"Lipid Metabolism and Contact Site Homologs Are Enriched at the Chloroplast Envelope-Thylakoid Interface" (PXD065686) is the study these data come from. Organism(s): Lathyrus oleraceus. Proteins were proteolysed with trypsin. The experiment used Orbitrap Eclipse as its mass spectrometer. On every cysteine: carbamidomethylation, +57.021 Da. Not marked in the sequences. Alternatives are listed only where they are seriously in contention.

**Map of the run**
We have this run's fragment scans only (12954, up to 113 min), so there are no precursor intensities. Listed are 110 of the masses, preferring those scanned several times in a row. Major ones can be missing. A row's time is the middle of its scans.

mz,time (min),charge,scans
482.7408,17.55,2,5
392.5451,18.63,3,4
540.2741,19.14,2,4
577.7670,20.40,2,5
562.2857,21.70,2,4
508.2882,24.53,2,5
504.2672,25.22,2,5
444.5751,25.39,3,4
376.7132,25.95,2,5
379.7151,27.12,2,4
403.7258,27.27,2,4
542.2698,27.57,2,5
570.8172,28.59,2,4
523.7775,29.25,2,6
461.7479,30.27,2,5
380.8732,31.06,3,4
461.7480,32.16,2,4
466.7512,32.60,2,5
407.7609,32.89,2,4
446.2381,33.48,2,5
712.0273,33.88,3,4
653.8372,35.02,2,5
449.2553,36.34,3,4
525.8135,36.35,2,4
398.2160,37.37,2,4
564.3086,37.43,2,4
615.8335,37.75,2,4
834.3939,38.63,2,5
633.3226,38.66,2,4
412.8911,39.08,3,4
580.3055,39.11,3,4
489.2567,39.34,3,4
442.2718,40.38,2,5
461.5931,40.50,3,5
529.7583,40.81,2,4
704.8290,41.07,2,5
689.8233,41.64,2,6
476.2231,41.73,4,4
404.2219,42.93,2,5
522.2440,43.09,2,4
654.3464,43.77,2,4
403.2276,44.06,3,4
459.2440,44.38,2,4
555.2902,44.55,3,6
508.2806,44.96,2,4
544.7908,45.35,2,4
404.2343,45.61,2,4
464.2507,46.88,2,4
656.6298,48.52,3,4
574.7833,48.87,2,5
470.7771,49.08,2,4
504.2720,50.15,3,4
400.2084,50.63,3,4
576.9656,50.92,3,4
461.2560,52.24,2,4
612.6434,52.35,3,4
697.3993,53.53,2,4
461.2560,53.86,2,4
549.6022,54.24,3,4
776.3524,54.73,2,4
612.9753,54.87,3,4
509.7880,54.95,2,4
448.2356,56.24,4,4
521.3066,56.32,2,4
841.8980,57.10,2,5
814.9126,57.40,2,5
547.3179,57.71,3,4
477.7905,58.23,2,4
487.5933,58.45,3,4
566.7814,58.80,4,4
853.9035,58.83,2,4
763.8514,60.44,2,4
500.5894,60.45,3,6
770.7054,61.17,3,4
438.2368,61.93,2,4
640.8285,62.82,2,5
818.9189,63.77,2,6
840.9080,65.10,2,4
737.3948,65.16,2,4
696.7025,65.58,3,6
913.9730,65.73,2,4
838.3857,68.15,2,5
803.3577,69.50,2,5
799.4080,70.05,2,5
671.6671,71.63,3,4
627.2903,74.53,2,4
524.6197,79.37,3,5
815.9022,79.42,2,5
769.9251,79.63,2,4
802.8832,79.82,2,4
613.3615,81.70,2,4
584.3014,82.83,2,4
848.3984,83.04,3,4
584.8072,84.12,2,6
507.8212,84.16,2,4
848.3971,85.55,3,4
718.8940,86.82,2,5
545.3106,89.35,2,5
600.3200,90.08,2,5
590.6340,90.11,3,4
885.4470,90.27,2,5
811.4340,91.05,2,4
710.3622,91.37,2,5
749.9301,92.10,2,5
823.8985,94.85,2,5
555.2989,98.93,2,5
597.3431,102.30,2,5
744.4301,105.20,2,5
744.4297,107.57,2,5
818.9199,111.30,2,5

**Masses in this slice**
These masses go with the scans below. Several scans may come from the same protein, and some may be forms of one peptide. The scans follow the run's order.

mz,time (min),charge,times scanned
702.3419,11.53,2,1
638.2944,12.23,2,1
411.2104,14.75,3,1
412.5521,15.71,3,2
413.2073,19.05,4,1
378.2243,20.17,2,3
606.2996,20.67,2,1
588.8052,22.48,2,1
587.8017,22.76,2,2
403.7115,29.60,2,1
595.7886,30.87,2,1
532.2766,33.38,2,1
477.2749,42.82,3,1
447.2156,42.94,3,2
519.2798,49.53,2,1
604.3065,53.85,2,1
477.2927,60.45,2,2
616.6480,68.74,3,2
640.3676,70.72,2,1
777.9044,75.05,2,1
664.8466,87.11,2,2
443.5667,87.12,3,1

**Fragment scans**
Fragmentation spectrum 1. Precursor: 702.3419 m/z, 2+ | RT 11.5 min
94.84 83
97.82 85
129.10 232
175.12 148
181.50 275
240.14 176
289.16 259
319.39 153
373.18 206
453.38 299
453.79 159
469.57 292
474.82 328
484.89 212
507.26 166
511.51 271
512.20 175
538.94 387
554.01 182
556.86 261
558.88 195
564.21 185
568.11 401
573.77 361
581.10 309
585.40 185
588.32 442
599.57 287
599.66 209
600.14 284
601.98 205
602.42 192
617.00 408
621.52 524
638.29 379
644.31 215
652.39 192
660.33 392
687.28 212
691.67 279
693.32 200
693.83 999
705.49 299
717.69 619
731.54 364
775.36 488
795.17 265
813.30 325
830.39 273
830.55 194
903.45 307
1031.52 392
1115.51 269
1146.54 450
Assignment: KEDQKDEIENR [99%]
Source protein: Protein TIC 214 (ycf1, A0A0F6NG81)
Marked peaks:
y1: 175.12
y2: 289.16
y5: 660.33
y6: 775.36
y7: 903.45
y8: 1031.52
y9: 1146.54
y9 2+: 573.77
y10 2+: 638.29
b3: 373.18
b9: 1115.51
y8-H2O 2+: 507.26
b2-H2O: 240.14
precursor-NH3 2+: 693.83

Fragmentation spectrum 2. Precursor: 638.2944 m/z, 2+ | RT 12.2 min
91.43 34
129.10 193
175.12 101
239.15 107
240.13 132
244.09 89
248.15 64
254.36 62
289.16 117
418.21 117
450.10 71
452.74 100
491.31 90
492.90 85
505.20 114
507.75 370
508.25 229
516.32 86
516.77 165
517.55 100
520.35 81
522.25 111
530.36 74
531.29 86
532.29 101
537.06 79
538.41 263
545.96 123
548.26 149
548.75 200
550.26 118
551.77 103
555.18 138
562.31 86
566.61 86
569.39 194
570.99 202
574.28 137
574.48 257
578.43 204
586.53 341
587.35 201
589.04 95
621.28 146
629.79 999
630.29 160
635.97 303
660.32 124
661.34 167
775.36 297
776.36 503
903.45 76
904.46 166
Compared with scan 1, the neutral mass is about 128.10 Da lighter. Recurring here: scan 1's y1, y2, y6 and y7.
Assignment: EDQKDEIENR [90%]
Source protein: Protein TIC 214 (ycf1, A0A0F6NG81)
Marked peaks:
y1: 175.12
y2: 289.16
y3: 418.21
y4: 531.29
y6: 775.36
y7: 903.45

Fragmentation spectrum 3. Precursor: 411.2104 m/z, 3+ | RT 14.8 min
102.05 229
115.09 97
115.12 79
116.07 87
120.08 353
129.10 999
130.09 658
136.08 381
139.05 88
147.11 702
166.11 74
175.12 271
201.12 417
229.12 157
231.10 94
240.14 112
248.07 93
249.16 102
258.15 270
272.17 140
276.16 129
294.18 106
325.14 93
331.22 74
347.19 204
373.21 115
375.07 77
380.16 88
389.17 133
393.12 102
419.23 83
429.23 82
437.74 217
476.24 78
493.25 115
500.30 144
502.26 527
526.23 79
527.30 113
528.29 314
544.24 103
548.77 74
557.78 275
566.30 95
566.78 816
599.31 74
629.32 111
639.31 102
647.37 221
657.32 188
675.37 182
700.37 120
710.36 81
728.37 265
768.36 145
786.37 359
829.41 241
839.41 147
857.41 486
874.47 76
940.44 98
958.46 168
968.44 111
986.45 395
Assignment: VEEERIEAEK [99%]
Source protein: a variant or close relative of Large ribosomal subunit protein bL9c (RPL9, P11894)
Marked peaks:
y1: 147.11
y2: 276.16
y3: 347.19
y4: 476.24
y6 2+: 373.21
y7: 874.47
y7 2+: 437.74
y8 2+: 502.26
y9 2+: 566.78
b2: 229.12
y1-H2O: 129.10
y1-NH3: 130.09
y2-H2O: 258.15
y7-NH3 2+: 429.23
y8-H2O 2+: 493.25
y9-H2O 2+: 557.78
a2: 201.12
internal EEER: 544.24
imm E: 102.05

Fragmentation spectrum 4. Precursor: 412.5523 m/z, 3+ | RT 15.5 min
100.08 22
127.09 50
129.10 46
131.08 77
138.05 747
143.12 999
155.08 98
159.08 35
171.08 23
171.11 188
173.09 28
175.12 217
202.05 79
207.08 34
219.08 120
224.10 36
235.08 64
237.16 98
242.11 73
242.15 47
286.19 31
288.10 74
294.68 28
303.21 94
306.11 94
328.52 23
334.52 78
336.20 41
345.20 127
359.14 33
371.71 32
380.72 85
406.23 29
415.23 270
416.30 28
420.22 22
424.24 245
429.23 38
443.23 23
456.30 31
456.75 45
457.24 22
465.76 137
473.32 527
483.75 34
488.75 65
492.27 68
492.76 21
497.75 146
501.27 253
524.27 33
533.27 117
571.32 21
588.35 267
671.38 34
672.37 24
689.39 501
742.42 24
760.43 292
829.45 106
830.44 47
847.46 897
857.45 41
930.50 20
Assignment: AVAM(+15.99)SATDGLKR [99%]
Source protein: ATP synthase subunit beta, chloroplastic (atpB, P05037)
Marked peaks:
y1: 175.12
y2: 303.21
y3: 416.30
y4: 473.32
y4 2+: 237.16
y5: 588.35
y5 2+: 294.68
y6: 689.39
y6 2+: 345.20
y7: 760.43
y7 2+: 380.72
y8: 847.46
y8 2+: 424.24
y9 2+: 497.75
y10 2+: 533.27
b2: 171.11
b3: 242.15
y2-NH3: 286.19
y4-NH3: 456.30
y5-NH3: 571.32
y6-H2O: 671.38
y6-NH3: 672.37
y6-H2O 2+: 336.20
y7-H2O: 742.42
y7-H2O 2+: 371.71
y8-H2O: 829.45
y8-NH3: 830.44
y8-H2O 2+: 415.23
y9-CH4SO: 930.50
y9-CH4SO 2+: 465.76
y9-H2O 2+: 488.75
y10-CH4SO 2+: 501.27
y10-H2O 2+: 524.27
a2: 143.12
internal SA-CO: 131.08
internal AT-H2O: 155.08
internal SA: 159.08
internal AT: 173.09
internal M(+15.99)S-CO: 207.08
internal AM(+15.99): 219.08
internal M(+15.99)S: 235.08
internal AM(+15.99)S-H2O: 288.10
internal AM(+15.99)S: 306.11

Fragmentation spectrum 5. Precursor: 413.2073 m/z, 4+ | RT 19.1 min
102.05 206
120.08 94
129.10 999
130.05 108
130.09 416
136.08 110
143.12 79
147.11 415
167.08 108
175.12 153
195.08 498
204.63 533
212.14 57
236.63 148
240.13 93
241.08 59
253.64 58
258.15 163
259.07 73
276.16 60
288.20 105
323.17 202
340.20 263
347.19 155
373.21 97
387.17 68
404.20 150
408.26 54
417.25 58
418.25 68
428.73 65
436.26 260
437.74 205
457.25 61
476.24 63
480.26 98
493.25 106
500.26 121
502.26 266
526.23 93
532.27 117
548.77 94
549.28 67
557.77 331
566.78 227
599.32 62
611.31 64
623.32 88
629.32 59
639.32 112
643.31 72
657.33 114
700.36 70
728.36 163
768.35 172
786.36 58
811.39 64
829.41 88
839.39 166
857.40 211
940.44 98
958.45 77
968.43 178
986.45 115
Assignment: EM(+15.99)KIEEERIEAEK [99%]
Source protein: Large ribosomal subunit protein bL9c (RPL9, P11894)
Marked peaks:
y1: 147.11
y2: 276.16
y3: 347.19
y4: 476.24
y6 2+: 373.21
y7 2+: 437.74
y8 2+: 502.26
y9 2+: 566.78
y10 2+: 623.32
y1-H2O: 129.10
y1-NH3: 130.09
y2-H2O: 258.15
y7-H2O 2+: 428.73
y8-H2O 2+: 493.25
y9-H2O 2+: 557.77
b2-H2O: 259.07
b3-H2O: 387.17
b4-H2O: 500.26
b10-H2O 2+: 643.31
a1: 102.05
Another precursor seems to contribute: LTHGAPEDEIR, charge 3, m/z 413.21; its peaks: y1 175.12, y2 288.20, y3 417.25, b5 480.26, y4 532.27, y7 829.41

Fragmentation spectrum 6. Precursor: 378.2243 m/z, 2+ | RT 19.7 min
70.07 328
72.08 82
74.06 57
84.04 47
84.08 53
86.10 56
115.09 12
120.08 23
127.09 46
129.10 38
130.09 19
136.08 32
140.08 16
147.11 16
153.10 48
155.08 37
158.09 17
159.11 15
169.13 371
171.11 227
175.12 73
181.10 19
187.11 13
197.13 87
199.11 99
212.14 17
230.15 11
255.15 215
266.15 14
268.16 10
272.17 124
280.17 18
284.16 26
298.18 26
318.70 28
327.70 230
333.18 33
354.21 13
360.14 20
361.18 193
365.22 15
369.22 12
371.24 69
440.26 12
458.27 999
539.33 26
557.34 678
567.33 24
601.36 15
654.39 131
Assignment: TPVSVPR [99%]
Source protein: Protein kinase domain-containing protein (KIW84_041996, A0A9D4XA35)
Marked peaks:
y1: 175.12
y2: 272.17
y3: 371.24
y4: 458.27
y5: 557.34
y6: 654.39
y6 2+: 327.70
b2: 199.11
b3: 298.18
y1-NH3: 158.09
y2-NH3: 255.15
y3-NH3: 354.21
y4-H2O: 440.26
y5-H2O: 539.33
y6-H2O 2+: 318.70
b2-H2O: 181.10
b3-H2O: 280.17
a1: 74.06
a2: 171.11
precursor-H2O 2+: 369.22
internal VS-CO: 159.11
internal PV-CO: 169.13
internal VS: 187.11
internal PV: 197.13
internal PVS-H2O: 266.15
internal PVS: 284.16
imm P: 70.07
imm V: 72.08

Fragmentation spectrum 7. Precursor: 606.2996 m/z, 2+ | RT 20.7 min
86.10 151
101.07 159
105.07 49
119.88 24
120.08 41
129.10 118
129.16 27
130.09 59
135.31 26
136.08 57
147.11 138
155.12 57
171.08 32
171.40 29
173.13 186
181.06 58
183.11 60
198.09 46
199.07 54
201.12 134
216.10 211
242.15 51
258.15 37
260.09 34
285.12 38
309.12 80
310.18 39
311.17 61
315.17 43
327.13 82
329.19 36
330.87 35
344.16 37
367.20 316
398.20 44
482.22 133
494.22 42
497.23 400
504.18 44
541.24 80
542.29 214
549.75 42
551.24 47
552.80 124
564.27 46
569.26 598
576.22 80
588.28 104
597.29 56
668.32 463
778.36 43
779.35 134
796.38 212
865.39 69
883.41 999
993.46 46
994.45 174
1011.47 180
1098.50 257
Assignment: LSQSQVSN(+0.98)GYK [99%]
Source protein: Protein TIC 214 (ycf1, A0A0F6NG81)
Marked peaks:
y1: 147.11
y2: 310.18
y3: 367.20
y4: 482.22
y5: 569.26
y6: 668.32
y7: 796.38
y8: 883.41
y9: 1011.47
y10: 1098.50
y10 2+: 549.75
b2: 201.12
y1-H2O: 129.10
y1-NH3: 130.09
y5-H2O: 551.24
y7-NH3: 779.35
y9-H2O: 993.46
y9-NH3: 994.45
y9-H2O 2+: 497.23
y10-NH3 2+: 541.24
b2-H2O: 183.11
b3-H2O: 311.17
b4-H2O: 398.20
a2: 173.13
internal SQ-H2O: 198.09
internal SQ: 216.10
internal SN(+0.98)G: 260.09
internal SQV: 315.17
internal QSQ: 344.16
imm L/I: 86.10
imm Q: 101.07
imm Y: 136.08

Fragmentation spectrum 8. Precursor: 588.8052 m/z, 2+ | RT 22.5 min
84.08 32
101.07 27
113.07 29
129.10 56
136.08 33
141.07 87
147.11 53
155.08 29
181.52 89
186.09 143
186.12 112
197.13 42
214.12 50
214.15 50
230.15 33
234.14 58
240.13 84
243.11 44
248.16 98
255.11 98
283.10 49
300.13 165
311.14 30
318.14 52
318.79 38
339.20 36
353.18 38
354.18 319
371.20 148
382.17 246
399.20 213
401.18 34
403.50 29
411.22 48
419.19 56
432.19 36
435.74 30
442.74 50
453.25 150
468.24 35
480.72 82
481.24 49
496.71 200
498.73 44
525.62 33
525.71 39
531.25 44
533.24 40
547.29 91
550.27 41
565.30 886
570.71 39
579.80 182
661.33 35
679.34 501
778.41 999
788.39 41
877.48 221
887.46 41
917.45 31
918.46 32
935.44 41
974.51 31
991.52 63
Assignment: GGANVVNPGYTK [99%]
Source protein: Aquaporin PIP1-2 (KIW84_025339, A0A9D4YHZ1)
Marked peaks:
y1: 147.11
y2: 248.16
y3: 411.22
y4: 468.24
y5: 565.30
y6: 679.34
y7: 778.41
y8: 877.48
y9: 991.52
b3: 186.09
b4: 300.13
b5: 399.20
y1-H2O: 129.10
y2-H2O: 230.15
y5-H2O: 547.29
y6-H2O: 661.33
b4-NH3: 283.10
b5-NH3: 382.17
b6-NH3: 481.24
a5: 371.20
precursor-H2O 2+: 579.80
internal PG: 155.08
internal NV-CO: 186.12
internal NV: 214.12
internal GAN: 243.11
internal PGY: 318.14
internal PGYT: 419.19
internal NPGY: 432.19
imm K-NH3: 84.08
imm Y: 136.08

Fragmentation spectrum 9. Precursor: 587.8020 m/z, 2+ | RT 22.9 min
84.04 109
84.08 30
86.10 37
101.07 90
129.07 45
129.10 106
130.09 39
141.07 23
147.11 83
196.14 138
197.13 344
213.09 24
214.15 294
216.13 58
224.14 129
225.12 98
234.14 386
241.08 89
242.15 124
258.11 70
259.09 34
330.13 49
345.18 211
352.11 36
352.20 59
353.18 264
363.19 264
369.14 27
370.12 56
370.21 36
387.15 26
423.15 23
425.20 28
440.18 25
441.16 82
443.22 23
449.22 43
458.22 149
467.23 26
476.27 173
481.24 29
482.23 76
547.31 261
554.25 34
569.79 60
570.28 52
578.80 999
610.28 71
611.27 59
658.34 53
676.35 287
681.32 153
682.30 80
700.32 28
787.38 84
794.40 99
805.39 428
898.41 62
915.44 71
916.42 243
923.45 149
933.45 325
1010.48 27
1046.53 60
Assignment: QLQEEAIESK [99%]
Source protein: GYF domain-containing protein (KIW84_076767, A0A9D4VXE0)
Marked peaks:
y1: 147.11
y2: 234.14
y3: 363.19
y4: 476.27
y5: 547.31
y6: 676.35
y7: 805.39
y8: 933.45
y8 2+: 467.23
y9: 1046.53
b2: 242.15
b3: 370.21
y1-H2O: 129.10
y1-NH3: 130.09
y2-H2O: 216.13
y3-H2O: 345.18
y6-H2O: 658.34
y7-H2O: 787.38
y8-H2O: 915.44
y8-NH3: 916.42
y8-H2O 2+: 458.22
b2-H2O: 224.14
b2-NH3: 225.12
b3-H2O: 352.20
b3-NH3: 353.18
b4-H2O: 481.24
b4-NH3: 482.23
b5-H2O: 610.28
b5-NH3: 611.27
b6-H2O: 681.32
b6-NH3: 682.30
b7-H2O: 794.40
b8-H2O: 923.45
b9-H2O: 1010.48
a1: 101.07
a2: 214.15
precursor-H2O 2+: 578.80
internal EE-H2O: 241.08
internal QE: 258.11
internal EE: 259.09
internal EEA: 330.13
internal QEE-H2O: 369.14
internal QEE: 387.15
internal EEAI: 443.22
imm E-H2O: 84.04
imm K-NH3: 84.08
imm L/I: 86.10

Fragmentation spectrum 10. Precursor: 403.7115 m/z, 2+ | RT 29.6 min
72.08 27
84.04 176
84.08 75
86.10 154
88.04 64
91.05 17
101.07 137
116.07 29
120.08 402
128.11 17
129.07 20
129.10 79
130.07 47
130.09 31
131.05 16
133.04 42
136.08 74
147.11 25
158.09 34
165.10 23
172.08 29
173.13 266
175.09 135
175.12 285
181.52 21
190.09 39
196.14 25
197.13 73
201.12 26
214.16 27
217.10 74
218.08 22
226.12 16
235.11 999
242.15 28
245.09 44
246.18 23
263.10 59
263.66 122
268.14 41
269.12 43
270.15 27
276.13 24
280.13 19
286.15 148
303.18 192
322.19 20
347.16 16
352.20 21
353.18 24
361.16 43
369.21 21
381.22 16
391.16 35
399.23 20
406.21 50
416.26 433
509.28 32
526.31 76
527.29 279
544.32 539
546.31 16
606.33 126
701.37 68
Assignment: no peptide assigned

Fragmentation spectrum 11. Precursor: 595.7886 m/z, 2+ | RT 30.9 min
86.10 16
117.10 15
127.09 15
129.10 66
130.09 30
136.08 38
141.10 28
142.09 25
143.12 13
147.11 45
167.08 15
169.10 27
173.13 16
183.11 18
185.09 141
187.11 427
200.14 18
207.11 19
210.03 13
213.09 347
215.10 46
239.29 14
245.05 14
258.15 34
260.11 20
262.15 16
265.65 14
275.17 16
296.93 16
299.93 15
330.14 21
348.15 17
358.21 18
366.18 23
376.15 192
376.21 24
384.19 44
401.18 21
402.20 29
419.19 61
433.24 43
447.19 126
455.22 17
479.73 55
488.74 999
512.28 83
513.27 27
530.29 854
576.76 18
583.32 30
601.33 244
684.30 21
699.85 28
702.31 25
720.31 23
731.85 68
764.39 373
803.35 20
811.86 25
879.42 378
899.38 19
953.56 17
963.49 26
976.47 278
Assignment: DVPDYAPGTQK [99%]
Source protein: Uncharacterized protein (KIW84_050327, A0A9D5ABX6)
Marked peaks:
y1: 147.11
y2: 275.17
y3: 376.21
y4: 433.24
y5: 530.29
y5 2+: 265.65
y6: 601.33
y7: 764.39
y8: 879.42
y9: 976.47
y9 2+: 488.74
b2: 215.10
y1-H2O: 129.10
y1-NH3: 130.09
y2-NH3: 258.15
y3-H2O: 358.21
y5-H2O: 512.28
y5-NH3: 513.27
y6-H2O: 583.32
y9-H2O 2+: 479.73
a2: 187.11
internal AP-CO: 141.10
internal AP: 169.10
internal PD-CO: 185.09
internal PD: 213.09
internal PDY: 376.15
internal PGTQ: 384.19
internal PDYA: 447.19
imm Y: 136.08

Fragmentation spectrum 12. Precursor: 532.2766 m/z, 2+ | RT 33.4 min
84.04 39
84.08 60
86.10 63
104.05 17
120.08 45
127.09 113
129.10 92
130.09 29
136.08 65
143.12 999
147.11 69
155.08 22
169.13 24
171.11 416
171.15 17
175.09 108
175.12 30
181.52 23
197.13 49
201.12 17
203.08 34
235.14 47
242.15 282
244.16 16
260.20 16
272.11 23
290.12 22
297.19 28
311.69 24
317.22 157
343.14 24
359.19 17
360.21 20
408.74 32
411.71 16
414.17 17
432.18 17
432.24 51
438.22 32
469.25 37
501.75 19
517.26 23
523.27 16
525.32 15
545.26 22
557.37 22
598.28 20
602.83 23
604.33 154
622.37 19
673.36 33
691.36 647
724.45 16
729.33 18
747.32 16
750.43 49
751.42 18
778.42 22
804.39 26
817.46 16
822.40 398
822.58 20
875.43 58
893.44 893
Compared with scan 4, the neutral mass is about 172.10 Da lighter. The peaks in common include scan 4's b2 and b3. Shifted by that mass, divided by the ion's charge: that scan's y9 2+ to 411.71 (y8 2+ here).
Assignment: AVAMSATDGLK [99%]
Source protein: ATP synthase subunit beta, chloroplastic (atpB, P05037)
Marked peaks:
y1: 147.11
y2: 260.20
y3: 317.22
y4: 432.24
y6: 604.33
y7: 691.36
y8: 822.40
y8 2+: 411.71
y9: 893.44
b2: 171.11
b3: 242.15
y1-H2O: 129.10
y1-NH3: 130.09
y7-H2O: 673.36
y8-H2O: 804.39
y9-H2O: 875.43
y9-H2O 2+: 438.22
b8-H2O: 729.33
a2: 143.12
precursor-H2O 2+: 523.27
internal AM-CO: 175.09
internal AM: 203.08
internal AMS-H2O: 272.11
internal AMS: 290.12
imm K-NH3: 84.08
imm L/I: 86.10
imm M: 104.05

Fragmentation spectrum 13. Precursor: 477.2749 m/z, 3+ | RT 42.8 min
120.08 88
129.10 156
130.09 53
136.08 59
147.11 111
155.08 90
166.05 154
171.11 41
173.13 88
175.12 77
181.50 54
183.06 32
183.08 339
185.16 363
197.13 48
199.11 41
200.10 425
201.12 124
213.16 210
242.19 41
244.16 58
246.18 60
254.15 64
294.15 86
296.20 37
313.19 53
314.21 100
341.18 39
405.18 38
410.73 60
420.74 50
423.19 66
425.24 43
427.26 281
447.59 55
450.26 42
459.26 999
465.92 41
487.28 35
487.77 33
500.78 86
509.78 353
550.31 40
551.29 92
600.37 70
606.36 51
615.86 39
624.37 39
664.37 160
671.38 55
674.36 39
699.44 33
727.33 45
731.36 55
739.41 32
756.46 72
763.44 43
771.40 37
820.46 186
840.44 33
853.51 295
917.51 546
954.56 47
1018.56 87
Assignment: AQLVTPGVLKEM(+15.99)K [99%]
Source protein: Large ribosomal subunit protein bL9c (RPL9, P11894)
Marked peaks:
y1: 147.11
y2: 294.15
y3: 423.19
y4: 551.29
y5: 664.37
y6: 763.44
y7: 820.46
y7 2+: 410.73
y8: 917.51
y8 2+: 459.26
y9: 1018.56
y9 2+: 509.78
y11 2+: 615.86
b2: 200.10
b3: 313.19
y1-H2O: 129.10
y1-NH3: 130.09
y3-H2O: 405.18
y5-CH4SO: 600.37
y6-CH4SO: 699.44
y7-CH4SO: 756.46
y8-CH4SO: 853.51
y8-CH4SO 2+: 427.26
y8-H2O 2+: 450.26
y9-CH4SO: 954.56
y9-H2O 2+: 500.78
y10-H2O 2+: 550.31
y12-NH3 2+: 671.38
b2-NH3: 183.08
internal PG: 155.08
internal TP-CO: 171.11
internal VT-CO: 173.13
internal LV-CO: 185.16
internal TP: 199.11
internal VT: 201.12
internal LV: 213.16
internal LK: 242.19
internal PGV: 254.15
internal LVT-H2O: 296.20
internal LVT: 314.21
internal PGVLKE: 624.37

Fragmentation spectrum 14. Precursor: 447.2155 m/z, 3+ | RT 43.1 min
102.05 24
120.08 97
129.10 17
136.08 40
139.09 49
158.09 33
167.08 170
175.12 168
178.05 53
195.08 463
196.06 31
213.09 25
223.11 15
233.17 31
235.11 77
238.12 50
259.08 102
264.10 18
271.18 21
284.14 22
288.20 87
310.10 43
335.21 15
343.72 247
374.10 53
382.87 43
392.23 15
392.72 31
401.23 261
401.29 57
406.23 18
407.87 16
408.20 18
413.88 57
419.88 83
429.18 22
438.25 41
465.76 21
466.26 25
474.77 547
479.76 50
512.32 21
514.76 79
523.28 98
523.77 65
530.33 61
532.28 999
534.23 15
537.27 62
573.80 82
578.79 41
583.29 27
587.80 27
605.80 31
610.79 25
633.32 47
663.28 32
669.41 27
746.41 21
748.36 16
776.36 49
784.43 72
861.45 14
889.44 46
Assignment: EM(+15.99)DFDREIIR [99%]
Source protein: Protein TIC 214 (ycf1, A0A0F6NG81)
Marked peaks:
y1: 175.12
y2: 288.20
y3: 401.29
y4: 530.33
y5 2+: 343.72
y6 2+: 401.23
y7 2+: 474.77
y8 2+: 532.28
y9 2+: 605.80
y1-NH3: 158.09
y2-NH3: 271.18
y4-H2O: 512.32
y5-NH3: 669.41
y5-NH3 2+: 335.21
y6-NH3: 784.43
y6-H2O 2+: 392.23
y6-NH3 2+: 392.72
y7-H2O 2+: 465.76
y7-NH3 2+: 466.26
y8-H2O 2+: 523.28
y8-NH3 2+: 523.77
y9-CH4SO 2+: 573.80
b2-CH4SO: 213.09
b2-H2O: 259.08
b3-H2O: 374.10
a1: 102.05
internal DFDR: 534.23
imm F: 120.08

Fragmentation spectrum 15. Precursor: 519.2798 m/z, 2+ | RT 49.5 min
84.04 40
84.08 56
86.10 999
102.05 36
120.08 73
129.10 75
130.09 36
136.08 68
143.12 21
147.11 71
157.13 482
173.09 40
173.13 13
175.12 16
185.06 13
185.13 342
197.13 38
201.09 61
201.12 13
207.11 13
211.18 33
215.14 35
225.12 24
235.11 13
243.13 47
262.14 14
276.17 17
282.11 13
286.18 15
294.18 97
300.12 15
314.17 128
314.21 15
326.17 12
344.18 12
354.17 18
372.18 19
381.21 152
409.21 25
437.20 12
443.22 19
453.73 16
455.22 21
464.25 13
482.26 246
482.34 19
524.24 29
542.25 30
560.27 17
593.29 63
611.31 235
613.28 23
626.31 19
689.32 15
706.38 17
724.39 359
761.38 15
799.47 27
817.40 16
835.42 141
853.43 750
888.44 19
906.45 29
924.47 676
Assignment: IAELETSFK [99%]
Source protein: GrpE protein homolog (KIW84_032845, A0A9D4XVC0)
Marked peaks:
y1: 147.11
y2: 294.18
y3: 381.21
y4: 482.26
y5: 611.31
y6: 724.39
y7: 853.43
y8: 924.47
b2: 185.13
b3: 314.17
y1-H2O: 129.10
y1-NH3: 130.09
y2-H2O: 276.17
y4-H2O: 464.25
y5-H2O: 593.29
y6-H2O: 706.38
y7-H2O: 835.42
y8-H2O: 906.45
y8-H2O 2+: 453.73
a2: 157.13
a3: 286.18
internal AE-CO: 173.09
internal AE: 201.09
internal EL-CO: 215.14
internal EL-H2O: 225.12
internal EL: 243.13
internal LET-H2O: 326.17
internal LET: 344.18
internal ELE-H2O: 354.17
internal ELE: 372.18
imm E-H2O: 84.04
imm K-NH3: 84.08
imm L/I: 86.10
imm E: 102.05
imm F: 120.08

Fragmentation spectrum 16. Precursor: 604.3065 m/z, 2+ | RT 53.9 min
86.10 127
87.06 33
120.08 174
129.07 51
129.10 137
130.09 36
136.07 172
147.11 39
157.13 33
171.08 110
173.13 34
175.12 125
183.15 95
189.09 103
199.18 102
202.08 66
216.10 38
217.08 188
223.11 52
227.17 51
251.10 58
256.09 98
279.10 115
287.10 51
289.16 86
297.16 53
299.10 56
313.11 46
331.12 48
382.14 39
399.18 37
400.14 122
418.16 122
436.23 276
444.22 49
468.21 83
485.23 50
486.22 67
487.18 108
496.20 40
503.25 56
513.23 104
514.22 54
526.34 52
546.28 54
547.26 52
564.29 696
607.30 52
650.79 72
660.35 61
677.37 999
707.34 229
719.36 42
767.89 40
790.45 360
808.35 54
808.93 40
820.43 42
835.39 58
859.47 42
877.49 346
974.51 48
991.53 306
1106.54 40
Assignment: TDNSLIQFNR [99%]
Source protein: non-specific serine/threonine protein kinase (KIW84_022900, A0A9D5B780)
Marked peaks:
y1: 175.12
y2: 289.16
y3: 436.23
y4: 564.29
y5: 677.37
y6: 790.45
y7: 877.49
y8: 991.53
b2: 217.08
b3: 331.12
b4: 418.16
y4-H2O: 546.28
y4-NH3: 547.26
y5-NH3: 660.35
y7-H2O: 859.47
y8-NH3: 974.51
b3-H2O: 313.11
b4-H2O: 400.14
b5-H2O: 513.23
b5-NH3: 514.22
a2: 189.09
internal LI-CO: 199.18
internal NS: 202.08
internal LI: 227.17
imm L/I: 86.10
imm N: 87.06
imm F: 120.08

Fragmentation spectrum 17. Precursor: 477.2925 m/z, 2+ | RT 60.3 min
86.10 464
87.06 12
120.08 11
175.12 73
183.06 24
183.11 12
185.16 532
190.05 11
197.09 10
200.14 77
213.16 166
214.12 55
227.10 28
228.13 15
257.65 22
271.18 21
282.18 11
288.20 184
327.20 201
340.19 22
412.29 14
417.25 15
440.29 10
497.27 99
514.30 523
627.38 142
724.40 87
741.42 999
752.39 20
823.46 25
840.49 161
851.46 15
Assignment: IVNLPEIR [99%]
Source protein: Large ribosomal subunit protein bL9c (RPL9, P11894)
Marked peaks:
y1: 175.12
y2: 288.20
y3: 417.25
y4: 514.30
y4 2+: 257.65
y5: 627.38
y6: 741.42
y7: 840.49
b2: 213.16
b3: 327.20
b4: 440.29
y2-NH3: 271.18
y4-NH3: 497.27
y6-NH3: 724.40
y7-NH3: 823.46
a2: 185.16
a4: 412.29
internal NL-CO: 200.14
internal VN: 214.12
internal PE: 227.10
internal NL: 228.13
internal LPE: 340.19
imm L/I: 86.10
imm N: 87.06

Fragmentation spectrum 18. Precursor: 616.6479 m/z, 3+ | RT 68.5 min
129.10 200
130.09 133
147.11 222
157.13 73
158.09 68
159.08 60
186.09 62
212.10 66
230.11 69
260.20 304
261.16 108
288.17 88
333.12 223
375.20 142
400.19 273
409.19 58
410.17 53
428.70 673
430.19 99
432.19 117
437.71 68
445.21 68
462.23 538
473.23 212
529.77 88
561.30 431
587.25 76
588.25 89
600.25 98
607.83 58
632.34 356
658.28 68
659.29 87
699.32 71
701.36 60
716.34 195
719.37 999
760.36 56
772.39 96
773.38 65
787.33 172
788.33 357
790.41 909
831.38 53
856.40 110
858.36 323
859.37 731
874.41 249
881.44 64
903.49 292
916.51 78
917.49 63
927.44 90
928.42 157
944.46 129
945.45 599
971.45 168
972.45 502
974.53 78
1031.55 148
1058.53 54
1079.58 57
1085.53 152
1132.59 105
Assignment: NAM(+15.99)VGGAVTGALASAVSNNK [99%]
Source protein: Outer envelope pore protein 16 (KIW84_057846, A0A9D4X498)
Marked peaks:
y1: 147.11
y2: 261.16
y3: 375.20
y4: 462.23
y5: 561.30
y6: 632.34
y7: 719.37
y8: 790.41
y9: 903.49
y10: 974.53
y11: 1031.55
y12: 1132.59
b2: 186.09
b3: 333.12
b4: 432.19
b8: 716.34
b10: 874.41
b11: 945.45
b12: 1058.53
y1-H2O: 129.10
y1-NH3: 130.09
y4-NH3: 445.21
y7-H2O: 701.36
y8-H2O: 772.39
y8-NH3: 773.38
y13-NH3 2+: 607.83
b7-NH3: 600.25
b8-NH3: 699.32
b10-H2O: 856.40
b11-CH4SO: 881.44
b11-H2O: 927.44
b11-NH3: 928.42
a2: 158.09
internal TG: 159.08
internal TGA-H2O: 212.10
internal TGA: 230.11

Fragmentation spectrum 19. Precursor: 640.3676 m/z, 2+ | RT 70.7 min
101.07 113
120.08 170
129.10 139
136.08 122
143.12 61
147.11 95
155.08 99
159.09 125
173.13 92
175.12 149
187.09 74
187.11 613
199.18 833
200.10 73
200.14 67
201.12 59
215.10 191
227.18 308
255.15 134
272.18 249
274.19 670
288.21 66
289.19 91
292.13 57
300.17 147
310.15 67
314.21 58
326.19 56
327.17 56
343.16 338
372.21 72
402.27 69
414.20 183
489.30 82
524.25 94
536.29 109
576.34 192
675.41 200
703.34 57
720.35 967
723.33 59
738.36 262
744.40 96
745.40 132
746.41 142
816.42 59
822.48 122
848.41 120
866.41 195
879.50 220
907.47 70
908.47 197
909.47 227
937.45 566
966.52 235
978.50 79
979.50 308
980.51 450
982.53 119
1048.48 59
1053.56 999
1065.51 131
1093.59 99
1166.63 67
Assignment: LLSSGFVSSIAAK [99%]
Source protein: Riboflavin synthase (KIW84_040043, A0A9D4X545)
Marked peaks:
y1: 147.11
y3: 289.19
y4: 402.27
y5: 489.30
y6: 576.34
y7: 675.41
y8: 822.48
y9: 879.50
y10: 966.52
y11: 1053.56
y12: 1166.63
b2: 227.18
b3: 314.21
y1-H2O: 129.10
y2-NH3: 201.12
a2: 199.18
internal SGF: 292.13
imm F: 120.08

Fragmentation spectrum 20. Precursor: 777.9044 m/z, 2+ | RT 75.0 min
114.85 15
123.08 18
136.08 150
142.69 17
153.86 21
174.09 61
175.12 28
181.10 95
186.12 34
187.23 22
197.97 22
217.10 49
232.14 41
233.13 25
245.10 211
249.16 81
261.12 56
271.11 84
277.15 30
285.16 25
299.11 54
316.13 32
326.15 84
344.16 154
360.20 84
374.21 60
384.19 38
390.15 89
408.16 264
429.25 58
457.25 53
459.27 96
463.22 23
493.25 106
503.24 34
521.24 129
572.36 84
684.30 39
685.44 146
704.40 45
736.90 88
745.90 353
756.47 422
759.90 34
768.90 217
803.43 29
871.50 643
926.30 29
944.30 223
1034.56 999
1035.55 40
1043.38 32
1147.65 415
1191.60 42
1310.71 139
Assignment: M(+15.99)PYIYN(+0.98)ALIVQGR [99%]
Source protein: ATP synthase subunit beta, chloroplastic (atpB, P05037)
Marked peaks:
y1: 175.12
y2: 232.14
y3: 360.20
y4: 459.27
y5: 572.36
y6: 685.44
y7: 756.47
y8: 871.50
y9: 1034.56
y10: 1147.65
y11: 1310.71
b2: 245.10
b3: 408.16
b4: 521.24
b5: 684.30
b2-CH4SO: 181.10
b3-CH4SO: 344.16
b3-H2O: 390.15
b4-CH4SO: 457.25
b4-H2O: 503.24
a2: 217.10
a4: 493.25
precursor-CH4SO 2+: 745.90
precursor-H2O 2+: 768.90
internal PY-CO: 233.13
internal YI-CO: 249.16
internal PY: 261.12
internal YI: 277.15
internal VQG: 285.16
internal PYI: 374.21
imm Y: 136.08

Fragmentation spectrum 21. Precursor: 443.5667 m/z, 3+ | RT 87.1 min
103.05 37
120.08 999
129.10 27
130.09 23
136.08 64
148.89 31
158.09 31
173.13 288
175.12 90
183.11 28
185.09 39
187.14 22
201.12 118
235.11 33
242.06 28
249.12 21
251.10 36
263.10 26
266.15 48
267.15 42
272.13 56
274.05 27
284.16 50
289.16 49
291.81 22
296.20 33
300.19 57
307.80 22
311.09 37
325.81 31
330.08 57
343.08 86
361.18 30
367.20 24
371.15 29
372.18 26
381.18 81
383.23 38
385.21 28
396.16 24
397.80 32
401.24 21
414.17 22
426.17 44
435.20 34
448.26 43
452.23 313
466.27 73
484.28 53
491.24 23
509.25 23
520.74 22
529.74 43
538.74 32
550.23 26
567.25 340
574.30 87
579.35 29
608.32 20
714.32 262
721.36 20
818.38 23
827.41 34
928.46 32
Assignment: SLVTTLFDYNR [99%]
Source protein: Protein TIC 214 (ycf1, A0A0F6NG81)
Marked peaks:
y1: 175.12
y2: 289.16
y3: 452.23
y4: 567.25
y5: 714.32
y6: 827.41
y7: 928.46
b2: 201.12
b3: 300.19
b4: 401.24
y1-NH3: 158.09
y2-NH3: 272.13
y3-NH3: 435.20
y4-NH3: 550.23
b2-H2O: 183.11
b4-H2O: 383.23
b5-H2O: 484.28
a2: 173.13
internal FD-CO: 235.11
internal FD: 263.10
imm F: 120.08
imm Y: 136.08

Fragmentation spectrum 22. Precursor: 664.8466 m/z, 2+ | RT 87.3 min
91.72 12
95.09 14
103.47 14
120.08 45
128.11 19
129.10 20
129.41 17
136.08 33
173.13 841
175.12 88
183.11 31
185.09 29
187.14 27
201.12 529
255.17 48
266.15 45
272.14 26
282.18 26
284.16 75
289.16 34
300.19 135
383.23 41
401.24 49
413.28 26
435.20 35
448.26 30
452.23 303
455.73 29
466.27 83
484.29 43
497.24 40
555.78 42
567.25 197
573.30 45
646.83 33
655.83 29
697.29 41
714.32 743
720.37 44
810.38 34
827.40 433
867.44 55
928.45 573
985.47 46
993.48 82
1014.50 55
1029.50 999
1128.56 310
The same neutral mass as scan 21, in a different charge state and at about the same time. Recurring here: that scan's b4, y1, y2, y3, y4, y5, y6 and y7.
Assignment: SLVTTLFDYNR [99%]
Source protein: Protein TIC 214 (ycf1, A0A0F6NG81)
Marked peaks:
y1: 175.12
y2: 289.16
y3: 452.23
y4: 567.25
y5: 714.32
y6: 827.40
y7: 928.45
y8: 1029.50
y9: 1128.56
b2: 201.12
b3: 300.19
b4: 401.24
y2-NH3: 272.14
y3-NH3: 435.20
y5-NH3: 697.29
y6-NH3: 810.38
y7-H2O 2+: 455.73
y9-H2O 2+: 555.78
b2-H2O: 183.11
b3-H2O: 282.18
b4-H2O: 383.23
a2: 173.13
imm F: 120.08
imm Y: 136.08

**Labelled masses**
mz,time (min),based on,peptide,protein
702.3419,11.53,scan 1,KEDQKDEIENR,ycf1
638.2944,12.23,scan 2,EDQKDEIENR,ycf1
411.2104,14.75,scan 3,VEEERIEAEK,a variant or close relative of RPL9
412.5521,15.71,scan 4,AVAM(+15.99)SATDGLKR,atpB
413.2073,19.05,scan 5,EM(+15.99)KIEEERIEAEK,RPL9
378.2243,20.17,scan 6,TPVSVPR,Protein kinase domain-containing protein (A0A9D4XA35)
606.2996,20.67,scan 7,LSQSQVSN(+0.98)GYK,ycf1
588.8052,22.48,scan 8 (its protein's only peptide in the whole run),GGANVVNPGYTK,Aquaporin PIP1-2 (A0A9D4YHZ1) (rests on one peptide)
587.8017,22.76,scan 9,QLQEEAIESK,GYF domain-containing protein (A0A9D4VXE0)
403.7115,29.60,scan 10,unlabelled,-
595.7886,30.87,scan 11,DVPDYAPGTQK,Uncharacterized protein (A0A9D5ABX6)
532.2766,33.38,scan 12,AVAMSATDGLK,atpB
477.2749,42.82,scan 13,AQLVTPGVLKEM(+15.99)K,RPL9
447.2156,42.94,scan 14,EM(+15.99)DFDREIIR,ycf1
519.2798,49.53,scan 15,IAELETSFK,GrpE protein homolog (A0A9D4XVC0)
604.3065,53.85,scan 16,TDNSLIQFNR,non-specific serine/threonine protein kinase (A0A9D5B780)
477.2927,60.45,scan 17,IVNLPEIR,RPL9
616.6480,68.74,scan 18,NAM(+15.99)VGGAVTGALASAVSNNK,Outer envelope pore protein 16 (A0A9D4X498)
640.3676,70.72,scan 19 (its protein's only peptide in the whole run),LLSSGFVSSIAAK,Riboflavin synthase (A0A9D4X545) (rests on one peptide)
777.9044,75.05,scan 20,M(+15.99)PYIYN(+0.98)ALIVQGR,atpB
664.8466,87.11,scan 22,SLVTTLFDYNR,ycf1
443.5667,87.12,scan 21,SLVTTLFDYNR,ycf1

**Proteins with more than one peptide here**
- Scans 1, 2, 7, 14, 21 and 22: 5 peptides of Protein TIC 214 (ycf1, A0A0F6NG81). These scans cover residues 322-332, 682-691, 759-769 and 1177-1187 of its 1720 residues.
- Scans 3, 5, 13 and 17: 4 peptides of Large ribosomal subunit protein bL9c (RPL9, P11894) or of its close relatives.
- Scans 4, 12 and 20: 3 peptides of ATP synthase subunit beta, chloroplastic (atpB, P05037). These scans cover residues 40-52 and 76-87 of its 491 residues.